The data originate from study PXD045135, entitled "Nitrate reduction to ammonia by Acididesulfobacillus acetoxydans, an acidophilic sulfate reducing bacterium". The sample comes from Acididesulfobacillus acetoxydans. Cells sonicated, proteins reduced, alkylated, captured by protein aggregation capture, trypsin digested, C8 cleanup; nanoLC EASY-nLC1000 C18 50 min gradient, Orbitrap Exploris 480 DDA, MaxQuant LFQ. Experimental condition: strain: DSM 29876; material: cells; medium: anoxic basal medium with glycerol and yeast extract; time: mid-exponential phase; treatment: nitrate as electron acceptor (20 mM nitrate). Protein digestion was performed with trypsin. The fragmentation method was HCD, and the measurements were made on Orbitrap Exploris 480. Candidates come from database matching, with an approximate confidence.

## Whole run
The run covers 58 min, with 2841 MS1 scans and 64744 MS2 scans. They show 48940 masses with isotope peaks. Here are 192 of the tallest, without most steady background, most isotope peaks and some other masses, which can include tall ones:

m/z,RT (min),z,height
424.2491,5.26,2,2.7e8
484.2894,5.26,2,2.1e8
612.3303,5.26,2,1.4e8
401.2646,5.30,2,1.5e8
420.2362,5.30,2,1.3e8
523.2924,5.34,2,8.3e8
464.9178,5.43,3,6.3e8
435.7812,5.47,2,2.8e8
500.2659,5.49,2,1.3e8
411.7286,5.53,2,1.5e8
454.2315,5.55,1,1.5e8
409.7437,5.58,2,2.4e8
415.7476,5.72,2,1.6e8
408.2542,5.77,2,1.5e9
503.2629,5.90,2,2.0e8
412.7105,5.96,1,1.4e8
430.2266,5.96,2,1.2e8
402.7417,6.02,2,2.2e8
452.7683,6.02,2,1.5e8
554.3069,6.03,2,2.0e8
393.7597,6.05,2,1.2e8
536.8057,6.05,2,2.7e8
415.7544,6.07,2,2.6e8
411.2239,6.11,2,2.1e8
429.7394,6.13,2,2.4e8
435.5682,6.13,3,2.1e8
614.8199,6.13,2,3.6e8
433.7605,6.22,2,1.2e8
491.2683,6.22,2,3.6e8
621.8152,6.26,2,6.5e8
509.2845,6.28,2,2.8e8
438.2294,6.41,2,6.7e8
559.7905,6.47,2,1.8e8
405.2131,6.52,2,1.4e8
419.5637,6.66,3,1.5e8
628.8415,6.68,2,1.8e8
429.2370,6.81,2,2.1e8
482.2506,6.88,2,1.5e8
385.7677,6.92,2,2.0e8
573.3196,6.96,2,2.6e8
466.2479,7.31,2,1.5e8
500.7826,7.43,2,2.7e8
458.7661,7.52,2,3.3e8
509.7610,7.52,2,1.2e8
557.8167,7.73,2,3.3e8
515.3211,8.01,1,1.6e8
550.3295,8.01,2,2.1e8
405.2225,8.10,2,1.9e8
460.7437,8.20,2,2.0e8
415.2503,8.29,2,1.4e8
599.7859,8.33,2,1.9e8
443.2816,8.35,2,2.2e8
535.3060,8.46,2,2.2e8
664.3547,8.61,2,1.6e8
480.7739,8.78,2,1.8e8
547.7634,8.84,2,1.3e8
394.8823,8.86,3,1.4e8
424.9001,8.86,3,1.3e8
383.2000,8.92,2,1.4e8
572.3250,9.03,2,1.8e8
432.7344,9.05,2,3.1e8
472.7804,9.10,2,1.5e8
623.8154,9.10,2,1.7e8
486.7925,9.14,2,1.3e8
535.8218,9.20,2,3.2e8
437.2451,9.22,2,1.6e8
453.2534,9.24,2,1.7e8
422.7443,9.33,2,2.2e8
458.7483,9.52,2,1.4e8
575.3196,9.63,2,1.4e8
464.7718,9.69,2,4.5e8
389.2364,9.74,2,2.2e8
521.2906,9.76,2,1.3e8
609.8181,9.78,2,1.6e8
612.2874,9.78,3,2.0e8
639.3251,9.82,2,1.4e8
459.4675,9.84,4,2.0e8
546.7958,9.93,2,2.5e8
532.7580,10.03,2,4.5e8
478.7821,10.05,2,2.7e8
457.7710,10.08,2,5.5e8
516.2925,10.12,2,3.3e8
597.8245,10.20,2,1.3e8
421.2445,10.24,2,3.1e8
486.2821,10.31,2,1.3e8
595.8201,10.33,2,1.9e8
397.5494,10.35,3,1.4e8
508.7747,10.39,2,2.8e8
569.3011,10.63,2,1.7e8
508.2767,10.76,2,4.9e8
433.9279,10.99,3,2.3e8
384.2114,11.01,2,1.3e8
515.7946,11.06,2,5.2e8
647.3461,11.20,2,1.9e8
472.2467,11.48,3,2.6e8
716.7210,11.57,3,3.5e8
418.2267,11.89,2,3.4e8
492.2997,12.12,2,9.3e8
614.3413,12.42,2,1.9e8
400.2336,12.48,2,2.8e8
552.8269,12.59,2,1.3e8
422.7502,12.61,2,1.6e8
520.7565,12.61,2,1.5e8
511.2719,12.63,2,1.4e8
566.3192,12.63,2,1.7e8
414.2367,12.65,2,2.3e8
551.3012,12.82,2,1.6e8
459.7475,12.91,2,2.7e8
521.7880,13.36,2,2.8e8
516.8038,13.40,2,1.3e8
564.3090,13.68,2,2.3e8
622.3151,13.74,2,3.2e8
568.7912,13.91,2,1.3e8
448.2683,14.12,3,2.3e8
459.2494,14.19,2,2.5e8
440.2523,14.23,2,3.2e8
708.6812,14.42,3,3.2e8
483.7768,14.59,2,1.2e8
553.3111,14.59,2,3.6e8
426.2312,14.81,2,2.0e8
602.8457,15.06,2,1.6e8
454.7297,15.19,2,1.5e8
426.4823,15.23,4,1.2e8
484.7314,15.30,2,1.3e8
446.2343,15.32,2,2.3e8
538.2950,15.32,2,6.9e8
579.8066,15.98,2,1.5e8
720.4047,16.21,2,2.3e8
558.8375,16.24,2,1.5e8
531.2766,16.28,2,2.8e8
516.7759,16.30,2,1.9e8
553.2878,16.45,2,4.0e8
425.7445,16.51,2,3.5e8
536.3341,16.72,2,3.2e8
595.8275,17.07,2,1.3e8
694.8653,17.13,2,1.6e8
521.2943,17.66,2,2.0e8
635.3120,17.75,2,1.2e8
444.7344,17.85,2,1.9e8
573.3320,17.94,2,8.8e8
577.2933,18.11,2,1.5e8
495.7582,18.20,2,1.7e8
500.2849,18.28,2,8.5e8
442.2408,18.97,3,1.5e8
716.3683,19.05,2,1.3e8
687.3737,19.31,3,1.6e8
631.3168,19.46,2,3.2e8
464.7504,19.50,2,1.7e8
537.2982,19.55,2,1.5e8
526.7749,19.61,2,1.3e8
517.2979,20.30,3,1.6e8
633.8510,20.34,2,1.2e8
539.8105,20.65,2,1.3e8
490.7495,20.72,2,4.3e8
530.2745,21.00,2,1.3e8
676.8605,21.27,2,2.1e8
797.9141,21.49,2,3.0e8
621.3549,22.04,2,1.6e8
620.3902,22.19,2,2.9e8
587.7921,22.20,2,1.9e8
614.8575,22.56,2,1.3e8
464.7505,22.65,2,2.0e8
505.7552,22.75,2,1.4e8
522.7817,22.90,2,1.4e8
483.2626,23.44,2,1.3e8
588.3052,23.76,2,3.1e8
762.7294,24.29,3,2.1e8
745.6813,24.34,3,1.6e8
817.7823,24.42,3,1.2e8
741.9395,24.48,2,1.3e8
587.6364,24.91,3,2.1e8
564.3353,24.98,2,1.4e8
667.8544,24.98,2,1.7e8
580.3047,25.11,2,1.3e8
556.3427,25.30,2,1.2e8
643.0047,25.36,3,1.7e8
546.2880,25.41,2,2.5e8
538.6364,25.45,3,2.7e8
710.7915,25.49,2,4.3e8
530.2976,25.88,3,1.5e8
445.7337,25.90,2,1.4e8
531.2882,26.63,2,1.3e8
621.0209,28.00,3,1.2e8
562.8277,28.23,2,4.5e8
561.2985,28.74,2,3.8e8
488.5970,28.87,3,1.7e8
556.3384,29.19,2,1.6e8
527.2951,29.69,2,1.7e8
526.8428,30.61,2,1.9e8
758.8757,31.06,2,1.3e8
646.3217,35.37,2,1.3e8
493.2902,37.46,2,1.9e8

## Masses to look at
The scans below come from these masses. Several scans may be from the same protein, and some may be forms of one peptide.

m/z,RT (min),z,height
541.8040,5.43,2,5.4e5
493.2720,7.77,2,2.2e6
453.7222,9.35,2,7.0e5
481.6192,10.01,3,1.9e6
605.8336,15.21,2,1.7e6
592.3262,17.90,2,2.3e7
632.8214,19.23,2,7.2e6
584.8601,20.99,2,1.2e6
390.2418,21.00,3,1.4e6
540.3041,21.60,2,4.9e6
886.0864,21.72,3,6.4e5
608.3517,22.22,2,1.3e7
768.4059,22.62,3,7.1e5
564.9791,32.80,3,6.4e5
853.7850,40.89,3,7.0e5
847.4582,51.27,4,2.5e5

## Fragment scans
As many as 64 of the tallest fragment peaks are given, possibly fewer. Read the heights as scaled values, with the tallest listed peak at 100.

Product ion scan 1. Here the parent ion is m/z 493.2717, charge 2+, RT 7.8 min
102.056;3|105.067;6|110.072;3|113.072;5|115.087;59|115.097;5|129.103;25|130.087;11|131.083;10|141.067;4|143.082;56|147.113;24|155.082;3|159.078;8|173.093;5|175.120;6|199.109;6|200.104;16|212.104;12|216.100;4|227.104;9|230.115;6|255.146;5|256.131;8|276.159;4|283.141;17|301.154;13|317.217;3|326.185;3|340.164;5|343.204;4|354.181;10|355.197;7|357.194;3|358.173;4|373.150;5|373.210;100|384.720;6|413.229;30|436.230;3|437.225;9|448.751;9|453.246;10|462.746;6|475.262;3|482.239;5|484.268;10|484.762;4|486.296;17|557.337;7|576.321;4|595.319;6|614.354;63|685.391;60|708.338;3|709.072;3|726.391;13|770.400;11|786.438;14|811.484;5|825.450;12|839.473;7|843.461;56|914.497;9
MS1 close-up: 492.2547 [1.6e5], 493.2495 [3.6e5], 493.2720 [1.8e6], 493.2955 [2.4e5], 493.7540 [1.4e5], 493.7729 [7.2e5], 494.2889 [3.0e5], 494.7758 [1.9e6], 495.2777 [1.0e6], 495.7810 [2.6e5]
Shortlist: {"AAGTAGALPEK": "firm, 99%"}
Annotated peaks: 102.056 = Imm-E, 115.087 = a2, 129.103 = y1-H2O, 130.087 = y1-NH3, 131.083 = internal GT-CO, 141.067 = internal GT-H2O, 143.082 = b2, 147.113 = y1, 155.082 = internal TA-H2O, 159.078 = internal GT, 173.093 = internal TA, 199.109 = internal PE-CO, 200.104 = b3, 212.104 = internal AGT-H2O, 227.104 = internal PE, 230.115 = internal AGT, 276.159 = y2, 283.141 = b4-H2O, 301.154 = b4, 354.181 = b5-H2O, 355.197 = y3-H2O, 373.210 = y3, 384.720 = y8-H2O++, 413.229 = y9-H2O++, 448.751 = y10-H2O++, 482.239 = b7-H2O, 484.268 = prec-H2O++, 484.762 = prec-NH3++, 486.296 = y4, 557.337 = y5, 595.319 = b8-H2O, 614.354 = y6, 685.391 = y7, 786.438 = y8, 825.450 = y9-H2O, 843.461 = y9, 914.497 = y10

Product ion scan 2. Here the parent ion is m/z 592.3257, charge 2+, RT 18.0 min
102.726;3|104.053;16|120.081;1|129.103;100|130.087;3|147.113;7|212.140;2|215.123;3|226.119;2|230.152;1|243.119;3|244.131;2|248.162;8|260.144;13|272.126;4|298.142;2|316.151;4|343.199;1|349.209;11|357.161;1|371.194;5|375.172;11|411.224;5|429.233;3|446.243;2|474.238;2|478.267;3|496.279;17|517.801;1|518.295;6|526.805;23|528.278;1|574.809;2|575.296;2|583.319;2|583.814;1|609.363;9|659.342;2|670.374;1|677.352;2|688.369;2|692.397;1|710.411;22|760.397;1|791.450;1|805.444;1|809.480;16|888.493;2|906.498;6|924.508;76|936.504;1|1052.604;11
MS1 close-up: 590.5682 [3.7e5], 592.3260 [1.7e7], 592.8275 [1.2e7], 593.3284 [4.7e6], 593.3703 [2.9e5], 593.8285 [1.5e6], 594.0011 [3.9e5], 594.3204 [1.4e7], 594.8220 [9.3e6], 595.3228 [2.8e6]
Shortlist: unknown

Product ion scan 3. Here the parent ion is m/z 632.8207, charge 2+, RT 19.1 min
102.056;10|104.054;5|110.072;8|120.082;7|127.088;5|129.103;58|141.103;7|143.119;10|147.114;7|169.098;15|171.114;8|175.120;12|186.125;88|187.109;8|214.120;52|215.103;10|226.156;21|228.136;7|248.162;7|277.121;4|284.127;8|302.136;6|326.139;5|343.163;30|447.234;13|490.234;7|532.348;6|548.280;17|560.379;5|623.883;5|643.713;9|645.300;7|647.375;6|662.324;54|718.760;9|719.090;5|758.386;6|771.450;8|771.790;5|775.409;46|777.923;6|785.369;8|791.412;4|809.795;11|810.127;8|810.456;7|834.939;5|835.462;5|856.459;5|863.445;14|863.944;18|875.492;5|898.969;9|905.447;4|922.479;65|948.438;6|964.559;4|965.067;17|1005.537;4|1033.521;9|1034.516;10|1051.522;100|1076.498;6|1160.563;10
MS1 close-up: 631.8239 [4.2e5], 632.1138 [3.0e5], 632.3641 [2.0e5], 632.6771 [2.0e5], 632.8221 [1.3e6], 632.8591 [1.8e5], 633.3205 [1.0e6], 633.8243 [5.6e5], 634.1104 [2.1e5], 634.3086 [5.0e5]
Shortlist: {"NVEFLNTSNAR": "firm, 99%"}
Annotated peaks: 102.056 = Imm-E, 120.082 = Imm-F, 175.120 = y1, 186.125 = a2, 214.120 = b2, 228.136 = internal LN, 277.121 = internal EF, 326.139 = b3-NH3, 343.163 = b3, 447.234 = y4, 490.234 = b4, 548.280 = y5, 645.300 = y6-NH3, 662.324 = y6, 758.386 = y7-NH3, 775.409 = y7, 905.447 = b8, 922.479 = y8, 1051.522 = y9

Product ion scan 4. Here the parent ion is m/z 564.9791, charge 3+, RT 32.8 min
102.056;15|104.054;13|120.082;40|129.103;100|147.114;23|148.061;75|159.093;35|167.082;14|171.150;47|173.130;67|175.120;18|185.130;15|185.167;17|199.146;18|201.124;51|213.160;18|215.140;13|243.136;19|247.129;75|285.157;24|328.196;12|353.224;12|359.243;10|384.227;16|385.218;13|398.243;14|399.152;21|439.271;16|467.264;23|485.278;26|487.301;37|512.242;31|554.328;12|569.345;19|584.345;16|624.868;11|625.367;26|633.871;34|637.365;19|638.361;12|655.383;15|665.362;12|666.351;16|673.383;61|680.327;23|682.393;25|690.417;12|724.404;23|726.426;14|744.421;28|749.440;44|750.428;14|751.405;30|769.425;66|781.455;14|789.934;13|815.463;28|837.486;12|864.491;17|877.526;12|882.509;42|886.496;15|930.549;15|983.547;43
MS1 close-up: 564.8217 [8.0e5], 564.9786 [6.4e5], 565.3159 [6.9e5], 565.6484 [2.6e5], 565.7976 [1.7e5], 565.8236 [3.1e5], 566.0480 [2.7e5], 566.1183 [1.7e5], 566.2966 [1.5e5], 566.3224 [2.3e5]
Shortlist: {"VVPDGELPAAAWQLAR": "firm, 99%"}
Annotated peaks: 102.056 = Imm-E, 159.093 = Imm-W, 171.150 = a2, 175.120 = y1, 199.146 = b2, 353.224 = internal LPAA, 359.243 = y3, 399.152 = internal PDGE, 487.301 = y4, 512.242 = internal PDGEL, 673.383 = y5, 744.421 = y6, 815.463 = y7, 886.496 = y8, 983.547 = y9

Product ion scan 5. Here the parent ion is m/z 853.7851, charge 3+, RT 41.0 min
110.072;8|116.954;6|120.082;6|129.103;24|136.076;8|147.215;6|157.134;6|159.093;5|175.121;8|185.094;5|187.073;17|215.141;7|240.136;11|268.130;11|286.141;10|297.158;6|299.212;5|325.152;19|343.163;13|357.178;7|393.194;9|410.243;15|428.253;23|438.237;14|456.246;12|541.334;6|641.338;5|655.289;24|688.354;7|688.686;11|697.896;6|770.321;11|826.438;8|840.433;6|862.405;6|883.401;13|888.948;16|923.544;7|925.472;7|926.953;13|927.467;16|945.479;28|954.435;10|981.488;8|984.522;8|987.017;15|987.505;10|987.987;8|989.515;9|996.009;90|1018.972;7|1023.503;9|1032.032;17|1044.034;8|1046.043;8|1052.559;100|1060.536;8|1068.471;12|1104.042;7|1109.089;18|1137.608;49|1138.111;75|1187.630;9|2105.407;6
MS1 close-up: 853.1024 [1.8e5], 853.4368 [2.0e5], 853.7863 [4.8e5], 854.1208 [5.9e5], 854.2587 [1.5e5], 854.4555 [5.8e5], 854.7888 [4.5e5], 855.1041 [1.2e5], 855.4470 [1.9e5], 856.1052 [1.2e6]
Shortlist: {"EGVGIITLNRPEVLNALDFDMSR": "firm, 99%"}
Annotated peaks: 120.082 = Imm-F, 175.121 = y1, 187.073 = b2, 215.141 = internal IT, 268.130 = b3-H2O, 286.141 = b3, 325.152 = b4-H2O, 343.163 = b4, 393.194 = y3, 428.253 = a5, 438.237 = b5-H2O, 456.246 = b5, 655.289 = y5, 770.321 = y6, 883.401 = y7, 888.948 = y15++, 945.479 = y16++, 954.435 = y8, 987.017 = y17-H2O++, 987.505 = y17-NH3++, 996.009 = y17++, 1044.034 = y18-NH3++, 1052.559 = y18++, 1068.471 = y9, 1109.089 = y19++, 1137.608 = y20++, 1138.111 = y20++ 13C

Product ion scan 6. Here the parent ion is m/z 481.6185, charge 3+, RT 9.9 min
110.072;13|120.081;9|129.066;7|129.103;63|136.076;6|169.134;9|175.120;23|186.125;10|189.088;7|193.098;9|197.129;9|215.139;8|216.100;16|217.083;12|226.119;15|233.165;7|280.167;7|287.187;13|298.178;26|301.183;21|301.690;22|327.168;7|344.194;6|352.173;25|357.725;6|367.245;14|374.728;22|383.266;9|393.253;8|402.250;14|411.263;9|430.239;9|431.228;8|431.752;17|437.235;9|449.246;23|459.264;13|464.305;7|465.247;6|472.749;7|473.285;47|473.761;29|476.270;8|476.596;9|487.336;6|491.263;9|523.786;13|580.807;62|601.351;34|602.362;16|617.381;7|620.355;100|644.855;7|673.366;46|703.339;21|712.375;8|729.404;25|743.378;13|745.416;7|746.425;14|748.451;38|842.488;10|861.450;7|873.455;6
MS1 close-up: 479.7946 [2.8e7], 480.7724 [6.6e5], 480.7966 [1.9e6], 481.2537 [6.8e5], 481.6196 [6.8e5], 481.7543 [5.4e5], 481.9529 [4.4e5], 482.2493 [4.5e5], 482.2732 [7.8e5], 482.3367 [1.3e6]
Shortlist: {"RPLPHLQAQQVR": "firm, 98%"}
Annotated peaks: 110.072 = Imm-H, 175.120 = y1, 301.183 = b5++, 357.725 = b6++, 367.245 = b3, 402.250 = y3, 464.305 = b4, 601.351 = b5, 712.375 = y6-NH3, 729.404 = y6, 842.488 = b7

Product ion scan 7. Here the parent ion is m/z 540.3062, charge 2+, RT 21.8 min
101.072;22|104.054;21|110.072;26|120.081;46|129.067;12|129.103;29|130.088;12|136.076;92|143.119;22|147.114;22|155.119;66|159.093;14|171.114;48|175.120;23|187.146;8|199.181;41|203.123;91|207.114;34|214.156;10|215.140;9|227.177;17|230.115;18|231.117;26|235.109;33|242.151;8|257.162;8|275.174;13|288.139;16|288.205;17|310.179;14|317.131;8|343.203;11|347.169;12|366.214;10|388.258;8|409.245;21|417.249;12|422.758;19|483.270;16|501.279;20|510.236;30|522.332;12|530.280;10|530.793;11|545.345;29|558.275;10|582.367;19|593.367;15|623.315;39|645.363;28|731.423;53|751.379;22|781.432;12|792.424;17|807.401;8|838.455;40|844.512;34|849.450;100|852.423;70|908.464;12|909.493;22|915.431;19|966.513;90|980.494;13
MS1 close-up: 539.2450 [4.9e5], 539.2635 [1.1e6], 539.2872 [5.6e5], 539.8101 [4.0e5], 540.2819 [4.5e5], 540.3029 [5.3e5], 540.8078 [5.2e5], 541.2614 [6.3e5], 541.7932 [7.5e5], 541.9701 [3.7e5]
Shortlist: {"IGAGGMAIVYK": "firm, 99%"}
Annotated peaks: 104.054 = Imm-M, 129.103 = y1-H2O, 130.088 = y1-NH3, 136.076 = Imm-Y, 143.119 = a2, 147.114 = y1, 171.114 = b2, 214.156 = a3, 242.151 = b3, 310.179 = y2, 317.131 = internal AGGM, 409.245 = y3, 522.332 = y4, 530.280 = a7, 558.275 = b7, 593.367 = y5, 781.432 = y7, 838.455 = y8, 909.493 = y9, 966.513 = y10
Further peaks fit a co-eluting peptide: VMGFGAEIQK (2+), giving 231.117 = b2, 275.174 = y2, 288.139 = b3, 388.258 = y3, 645.363 = y6, 849.450 = y8, 980.494 = y9

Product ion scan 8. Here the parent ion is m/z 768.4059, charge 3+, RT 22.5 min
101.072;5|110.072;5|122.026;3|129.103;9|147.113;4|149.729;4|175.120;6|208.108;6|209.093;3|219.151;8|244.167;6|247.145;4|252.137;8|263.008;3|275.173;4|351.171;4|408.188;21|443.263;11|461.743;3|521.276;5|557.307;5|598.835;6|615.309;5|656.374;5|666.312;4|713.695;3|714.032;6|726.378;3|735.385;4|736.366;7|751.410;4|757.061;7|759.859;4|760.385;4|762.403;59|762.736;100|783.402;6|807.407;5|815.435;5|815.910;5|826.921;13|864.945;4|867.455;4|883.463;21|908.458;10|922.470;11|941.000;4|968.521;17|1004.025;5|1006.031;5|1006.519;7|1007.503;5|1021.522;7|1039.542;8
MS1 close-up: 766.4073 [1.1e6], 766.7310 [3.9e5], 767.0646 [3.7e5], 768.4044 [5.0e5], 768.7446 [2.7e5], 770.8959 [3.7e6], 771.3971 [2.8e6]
Shortlist: {"QPAAGLLSGMRVEAHEVNPAQK": "firm, 99%"}
Annotated peaks: 101.072 = a1, 110.072 = Imm-H, 129.103 = y1-H2O, 147.113 = y1, 208.108 = b2-H2O, 209.093 = b2-NH3, 275.173 = y2, 351.171 = b4-NH3, 408.188 = b5-NH3, 443.263 = y4, 461.743 = y8++, 521.276 = b6-NH3, 557.307 = y5, 656.374 = y6, 762.403 = prec-H2O+++, 762.736 = prec-NH3+++, 783.402 = y14++, 815.910 = b16-NH3++, 826.921 = y15++, 864.945 = b17-H2O++, 883.463 = y16++, 908.458 = b10-H2O, 922.470 = y8, 968.521 = y18++, 1004.025 = y19++, 1006.031 = b20-H2O++, 1006.519 = b20-NH3++, 1039.542 = y20++

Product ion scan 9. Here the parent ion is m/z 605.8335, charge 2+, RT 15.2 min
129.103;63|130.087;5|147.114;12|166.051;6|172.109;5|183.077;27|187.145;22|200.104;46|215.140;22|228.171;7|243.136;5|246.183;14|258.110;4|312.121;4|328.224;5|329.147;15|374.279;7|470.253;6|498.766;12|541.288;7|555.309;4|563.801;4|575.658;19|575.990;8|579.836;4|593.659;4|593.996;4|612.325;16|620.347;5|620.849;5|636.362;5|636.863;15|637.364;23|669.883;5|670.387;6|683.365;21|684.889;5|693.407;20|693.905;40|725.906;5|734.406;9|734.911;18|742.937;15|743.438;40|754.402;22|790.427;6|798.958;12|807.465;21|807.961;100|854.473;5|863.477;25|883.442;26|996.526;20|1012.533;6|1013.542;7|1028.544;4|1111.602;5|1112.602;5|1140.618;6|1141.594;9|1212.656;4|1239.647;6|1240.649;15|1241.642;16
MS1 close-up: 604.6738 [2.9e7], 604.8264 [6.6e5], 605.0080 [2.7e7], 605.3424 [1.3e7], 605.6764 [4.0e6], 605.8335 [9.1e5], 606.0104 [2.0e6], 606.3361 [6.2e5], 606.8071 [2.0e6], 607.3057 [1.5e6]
Shortlist: {"TLLEAAAAHTGR": "firm, 99%"}
Annotated peaks: 187.145 = a2, 215.140 = b2, 328.224 = b3, 470.253 = y4, 498.766 = y10++, 541.288 = y5, 555.309 = y11++, 612.325 = y6, 670.387 = b7, 683.365 = y7, 754.402 = y8, 883.442 = y9, 996.526 = y10

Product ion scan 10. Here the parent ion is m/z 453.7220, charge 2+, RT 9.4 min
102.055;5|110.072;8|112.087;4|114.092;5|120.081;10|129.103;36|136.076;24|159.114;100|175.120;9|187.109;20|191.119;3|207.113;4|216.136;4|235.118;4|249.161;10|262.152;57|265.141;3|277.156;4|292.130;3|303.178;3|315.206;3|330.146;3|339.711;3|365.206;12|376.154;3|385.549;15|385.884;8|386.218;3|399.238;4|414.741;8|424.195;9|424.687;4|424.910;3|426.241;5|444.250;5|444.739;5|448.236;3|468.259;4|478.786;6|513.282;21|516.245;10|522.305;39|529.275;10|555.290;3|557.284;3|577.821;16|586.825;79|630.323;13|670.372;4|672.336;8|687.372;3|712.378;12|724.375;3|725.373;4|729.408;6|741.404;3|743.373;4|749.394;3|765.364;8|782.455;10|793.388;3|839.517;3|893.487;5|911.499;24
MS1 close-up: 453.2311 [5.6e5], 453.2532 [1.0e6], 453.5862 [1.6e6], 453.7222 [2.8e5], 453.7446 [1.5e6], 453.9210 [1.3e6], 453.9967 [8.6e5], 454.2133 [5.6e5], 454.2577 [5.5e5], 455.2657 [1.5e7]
Shortlist: {"YAGVPEDR": "good, 90%"}
Annotated peaks: 102.055 = Imm-E, 112.087 = Imm-R-NH3, 136.076 = Imm-Y, 175.120 = y1, 207.113 = a2, 292.130 = b3, 516.245 = y4, 672.336 = y6, 743.373 = y7

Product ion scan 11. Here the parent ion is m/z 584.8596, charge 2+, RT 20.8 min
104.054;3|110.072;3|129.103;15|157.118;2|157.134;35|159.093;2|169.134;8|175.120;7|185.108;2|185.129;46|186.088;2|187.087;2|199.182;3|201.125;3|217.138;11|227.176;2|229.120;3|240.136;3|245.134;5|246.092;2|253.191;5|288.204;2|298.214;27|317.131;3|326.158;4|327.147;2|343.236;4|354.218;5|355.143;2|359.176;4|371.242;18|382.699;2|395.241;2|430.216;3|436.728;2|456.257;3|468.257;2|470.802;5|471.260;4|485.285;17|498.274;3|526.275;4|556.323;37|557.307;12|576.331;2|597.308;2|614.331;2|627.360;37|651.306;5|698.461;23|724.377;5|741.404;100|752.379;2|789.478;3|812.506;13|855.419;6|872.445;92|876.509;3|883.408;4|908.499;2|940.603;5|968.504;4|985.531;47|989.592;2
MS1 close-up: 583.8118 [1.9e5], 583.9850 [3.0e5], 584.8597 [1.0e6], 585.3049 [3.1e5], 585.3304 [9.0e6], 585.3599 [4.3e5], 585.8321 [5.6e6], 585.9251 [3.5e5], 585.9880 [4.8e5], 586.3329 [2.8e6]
Shortlist: {"VEKNPLLSLR": "good, 90%"}
Annotated peaks: 175.120 = y1, 201.125 = a2, 229.120 = b2, 288.204 = y2, 470.802 = y8++, 471.260 = b4, 698.461 = y6, 812.506 = y7, 940.603 = y8
Further peaks fit a co-eluting peptide: ALLMNAANPVR (2+), giving 185.129 = b2, 298.214 = b3, 371.242 = y3, 485.285 = y4, 556.323 = y5, 627.360 = y6, 741.404 = y7, 872.445 = y8, 985.531 = y9

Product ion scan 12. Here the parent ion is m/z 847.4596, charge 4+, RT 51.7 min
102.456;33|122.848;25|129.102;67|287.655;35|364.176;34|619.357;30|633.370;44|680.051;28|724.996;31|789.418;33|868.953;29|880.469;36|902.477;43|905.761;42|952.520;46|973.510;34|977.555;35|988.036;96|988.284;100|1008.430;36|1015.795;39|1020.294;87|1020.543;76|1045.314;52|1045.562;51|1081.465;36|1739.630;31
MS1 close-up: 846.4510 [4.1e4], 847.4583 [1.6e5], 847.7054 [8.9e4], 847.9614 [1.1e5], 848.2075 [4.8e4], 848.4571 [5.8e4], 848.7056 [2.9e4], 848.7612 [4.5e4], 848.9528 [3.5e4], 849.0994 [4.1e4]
Shortlist: not identified

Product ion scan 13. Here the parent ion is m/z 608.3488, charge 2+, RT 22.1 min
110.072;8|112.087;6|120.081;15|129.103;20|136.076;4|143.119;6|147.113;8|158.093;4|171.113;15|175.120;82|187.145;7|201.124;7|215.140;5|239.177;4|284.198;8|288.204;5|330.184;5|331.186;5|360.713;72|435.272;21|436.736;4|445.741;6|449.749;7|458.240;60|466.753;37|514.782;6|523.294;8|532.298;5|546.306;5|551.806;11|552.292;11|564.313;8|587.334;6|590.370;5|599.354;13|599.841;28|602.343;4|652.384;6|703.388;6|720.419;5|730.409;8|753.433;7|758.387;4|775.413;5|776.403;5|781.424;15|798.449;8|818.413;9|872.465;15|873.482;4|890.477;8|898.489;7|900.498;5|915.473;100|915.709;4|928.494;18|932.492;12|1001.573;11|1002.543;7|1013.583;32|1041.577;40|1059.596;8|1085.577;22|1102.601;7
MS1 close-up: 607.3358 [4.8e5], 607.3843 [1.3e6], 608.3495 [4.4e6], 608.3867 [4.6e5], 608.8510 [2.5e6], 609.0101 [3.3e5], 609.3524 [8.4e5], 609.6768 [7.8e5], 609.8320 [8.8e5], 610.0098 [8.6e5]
Shortlist: {"IGIPDREFIR": "firm, 99%"}
Annotated peaks: 112.087 = Imm-R-NH3, 120.081 = Imm-F, 143.119 = a2, 158.093 = y1-NH3, 171.113 = b2, 175.120 = y1, 284.198 = b3, 288.204 = y2, 360.713 = y5++, 435.272 = y3, 458.240 = y7-NH3++, 466.753 = y7++, 514.782 = y8-NH3++, 523.294 = y8++, 546.306 = y4-H2O, 551.806 = y9++, 564.313 = y4, 599.841 = prec-NH3++, 652.384 = b6, 703.388 = y5-NH3, 720.419 = y5, 753.433 = a7, 758.387 = internal PDREFI, 781.424 = b7, 818.413 = y6-NH3, 900.498 = a8, 915.473 = y7-NH3, 928.494 = b8, 932.492 = y7, 1013.583 = a9, 1041.577 = b9, 1085.577 = y9-NH3, 1102.601 = y9

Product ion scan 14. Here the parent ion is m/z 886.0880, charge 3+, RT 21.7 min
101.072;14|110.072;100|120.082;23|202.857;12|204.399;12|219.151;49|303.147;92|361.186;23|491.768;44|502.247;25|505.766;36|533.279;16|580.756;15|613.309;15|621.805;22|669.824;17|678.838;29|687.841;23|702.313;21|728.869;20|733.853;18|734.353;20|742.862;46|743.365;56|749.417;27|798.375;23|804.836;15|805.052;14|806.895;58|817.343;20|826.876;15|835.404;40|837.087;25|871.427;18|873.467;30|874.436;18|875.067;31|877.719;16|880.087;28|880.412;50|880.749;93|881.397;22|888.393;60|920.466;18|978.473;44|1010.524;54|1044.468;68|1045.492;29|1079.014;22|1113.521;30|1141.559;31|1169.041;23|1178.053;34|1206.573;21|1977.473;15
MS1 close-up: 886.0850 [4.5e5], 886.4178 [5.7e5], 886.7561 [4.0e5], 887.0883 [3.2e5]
Shortlist: {"FVNLDRQHMTNQQGVADAEAQHF": "firm, 99%"}
Annotated peaks: 101.072 = Imm-Q, 110.072 = Imm-H, 120.082 = Imm-F, 219.151 = a2, 303.147 = y2, 361.186 = b3, 502.247 = y4, 505.766 = b8++, 613.309 = b10-NH3++, 621.805 = b10++, 669.824 = b11-H2O++, 678.838 = b11++, 702.313 = y6, 733.853 = b12-H2O++, 734.353 = b12-NH3++, 742.862 = b12++, 743.365 = b12++ 13C, 798.375 = b13-NH3++, 806.895 = b13++, 817.343 = y7, 826.876 = b14-NH3++, 835.404 = b14++, 873.467 = b7, 880.087 = prec-H2O+++, 880.412 = prec-NH3+++, 880.749 = prec-NH3+++ 13C, 888.393 = y8, 920.466 = b16++, 1010.524 = b8, 1044.468 = y10, 1113.521 = b20++, 1141.559 = b9, 1169.041 = b21-NH3++

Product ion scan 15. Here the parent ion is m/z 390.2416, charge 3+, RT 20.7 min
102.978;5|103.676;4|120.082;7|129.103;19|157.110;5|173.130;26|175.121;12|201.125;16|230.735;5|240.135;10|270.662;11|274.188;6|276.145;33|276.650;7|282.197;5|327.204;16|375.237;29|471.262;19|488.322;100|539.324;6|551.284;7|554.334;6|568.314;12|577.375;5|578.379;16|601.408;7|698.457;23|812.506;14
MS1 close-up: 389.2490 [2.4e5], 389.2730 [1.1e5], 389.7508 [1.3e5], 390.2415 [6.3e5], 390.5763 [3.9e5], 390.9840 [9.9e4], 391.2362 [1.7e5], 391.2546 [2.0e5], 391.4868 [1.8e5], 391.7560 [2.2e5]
The same neutral mass as scan 11, in a different charge state and at about the same time. Shared peaks include scan 11's b4, y1, y6 and y7.
Shortlist: {"VEKNPLLSLR": "firm, 99%"}
Annotated peaks: 157.110 = y1-H2O, 175.121 = y1, 201.125 = a2, 276.145 = b5-NH3++, 375.237 = y3, 471.262 = b4, 488.322 = y4, 551.284 = b5-NH3, 568.314 = b5, 601.408 = y5, 698.457 = y6, 812.506 = y7

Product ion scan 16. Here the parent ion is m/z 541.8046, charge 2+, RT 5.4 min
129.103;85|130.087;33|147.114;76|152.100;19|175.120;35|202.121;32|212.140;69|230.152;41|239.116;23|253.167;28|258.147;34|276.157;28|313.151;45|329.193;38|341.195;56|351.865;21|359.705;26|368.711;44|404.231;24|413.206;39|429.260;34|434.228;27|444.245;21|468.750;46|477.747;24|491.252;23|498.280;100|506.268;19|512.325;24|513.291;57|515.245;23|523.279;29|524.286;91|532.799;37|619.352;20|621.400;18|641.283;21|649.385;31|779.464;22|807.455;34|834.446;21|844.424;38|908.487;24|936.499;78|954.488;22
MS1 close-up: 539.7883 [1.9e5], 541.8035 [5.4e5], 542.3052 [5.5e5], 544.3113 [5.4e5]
Shortlist: {"LRIEHSAEK": "firm, 98%"}
Annotated peaks: 129.103 = y1-H2O, 130.087 = y1-NH3, 147.114 = y1, 253.167 = b2-NH3, 258.147 = y2-H2O, 276.157 = y2, 359.705 = b6-H2O++, 368.711 = b6++, 404.231 = b7++, 434.228 = y4, 468.750 = b8++, 512.325 = b4, 532.799 = prec-H2O++, 649.385 = b5, 779.464 = a7, 807.455 = b7, 936.499 = b8

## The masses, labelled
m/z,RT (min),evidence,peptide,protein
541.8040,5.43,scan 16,LRIEHSAEK,murT
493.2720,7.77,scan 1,AAGTAGALPEK,"Efflux transporter, RND family, MFP subunit (A0A8S0WDV8)"
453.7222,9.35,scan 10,YAGVPEDR,murT
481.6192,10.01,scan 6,RPLPHLQAQQVR,murT
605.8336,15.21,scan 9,TLLEAAAAHTGR,murT
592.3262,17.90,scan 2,unknown,-
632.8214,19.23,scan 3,NVEFLNTSNAR,Prokaryotic membrane lipoprotein lipid attachment site profile (A0A8S0WXX1)
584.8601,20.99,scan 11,VEKNPLLSLR,Prokaryotic membrane lipoprotein lipid attachment site profile (A0A8S0WXX1)
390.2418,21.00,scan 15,VEKNPLLSLR,Prokaryotic membrane lipoprotein lipid attachment site profile (A0A8S0WXX1)
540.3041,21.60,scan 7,IGAGGMAIVYK,non-specific serine/threonine protein kinase (A0A8S0WHJ5)
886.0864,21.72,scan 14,FVNLDRQHMTNQQGVADAEAQHF,Replicative DNA helicase (A0A8S0VVM0)
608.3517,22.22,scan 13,IGIPDREFIR,Cobalt-precorrin-7 (C15)-methyltransferase [decarboxylating]/trimethylsulfonium-tetrahydrofolate N-methyltransferase (A0A8S0WGH9)
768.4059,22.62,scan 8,QPAAGLLSGMRVEAHEVNPAQK,"Efflux transporter, RND family, MFP subunit (A0A8S0WDV8)"
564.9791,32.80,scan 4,VVPDGELPAAAWQLAR,"1,2-epoxyphenylacetyl-CoA isomerase (A0A8S0VWT9)"
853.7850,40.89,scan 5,EGVGIITLNRPEVLNALDFDMSR,"1,2-epoxyphenylacetyl-CoA isomerase (A0A8S0VWT9)"
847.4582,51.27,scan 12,unknown,-

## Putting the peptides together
- Scans 1 and 8: 2 peptides of Efflux transporter, RND family, MFP subunit (DEACI_0228, A0A8S0WDV8). These scans cover residues 24-34 and 489-510 of its 595 residues.
- Scans 3, 11 and 15: 2 peptides of Prokaryotic membrane lipoprotein lipid attachment site profile (DEACI_1834, A0A8S0WXX1). These scans cover residues 80-100 of its 140 residues.
- Scans 4 and 5: 2 peptides of 1,2-epoxyphenylacetyl-CoA isomerase (DEACI_1876, A0A8S0VWT9). These scans cover residues 18-40 and 190-205 of its 268 residues.
- Scans 6, 9, 10 and 16: 4 peptides of Lipid II isoglutaminyl synthase (glutamine-hydrolyzing) subunit MurT (murT, A0A8S0VWB9). These scans cover residues 253-264, 416-432 and 461-472 of its 482 residues.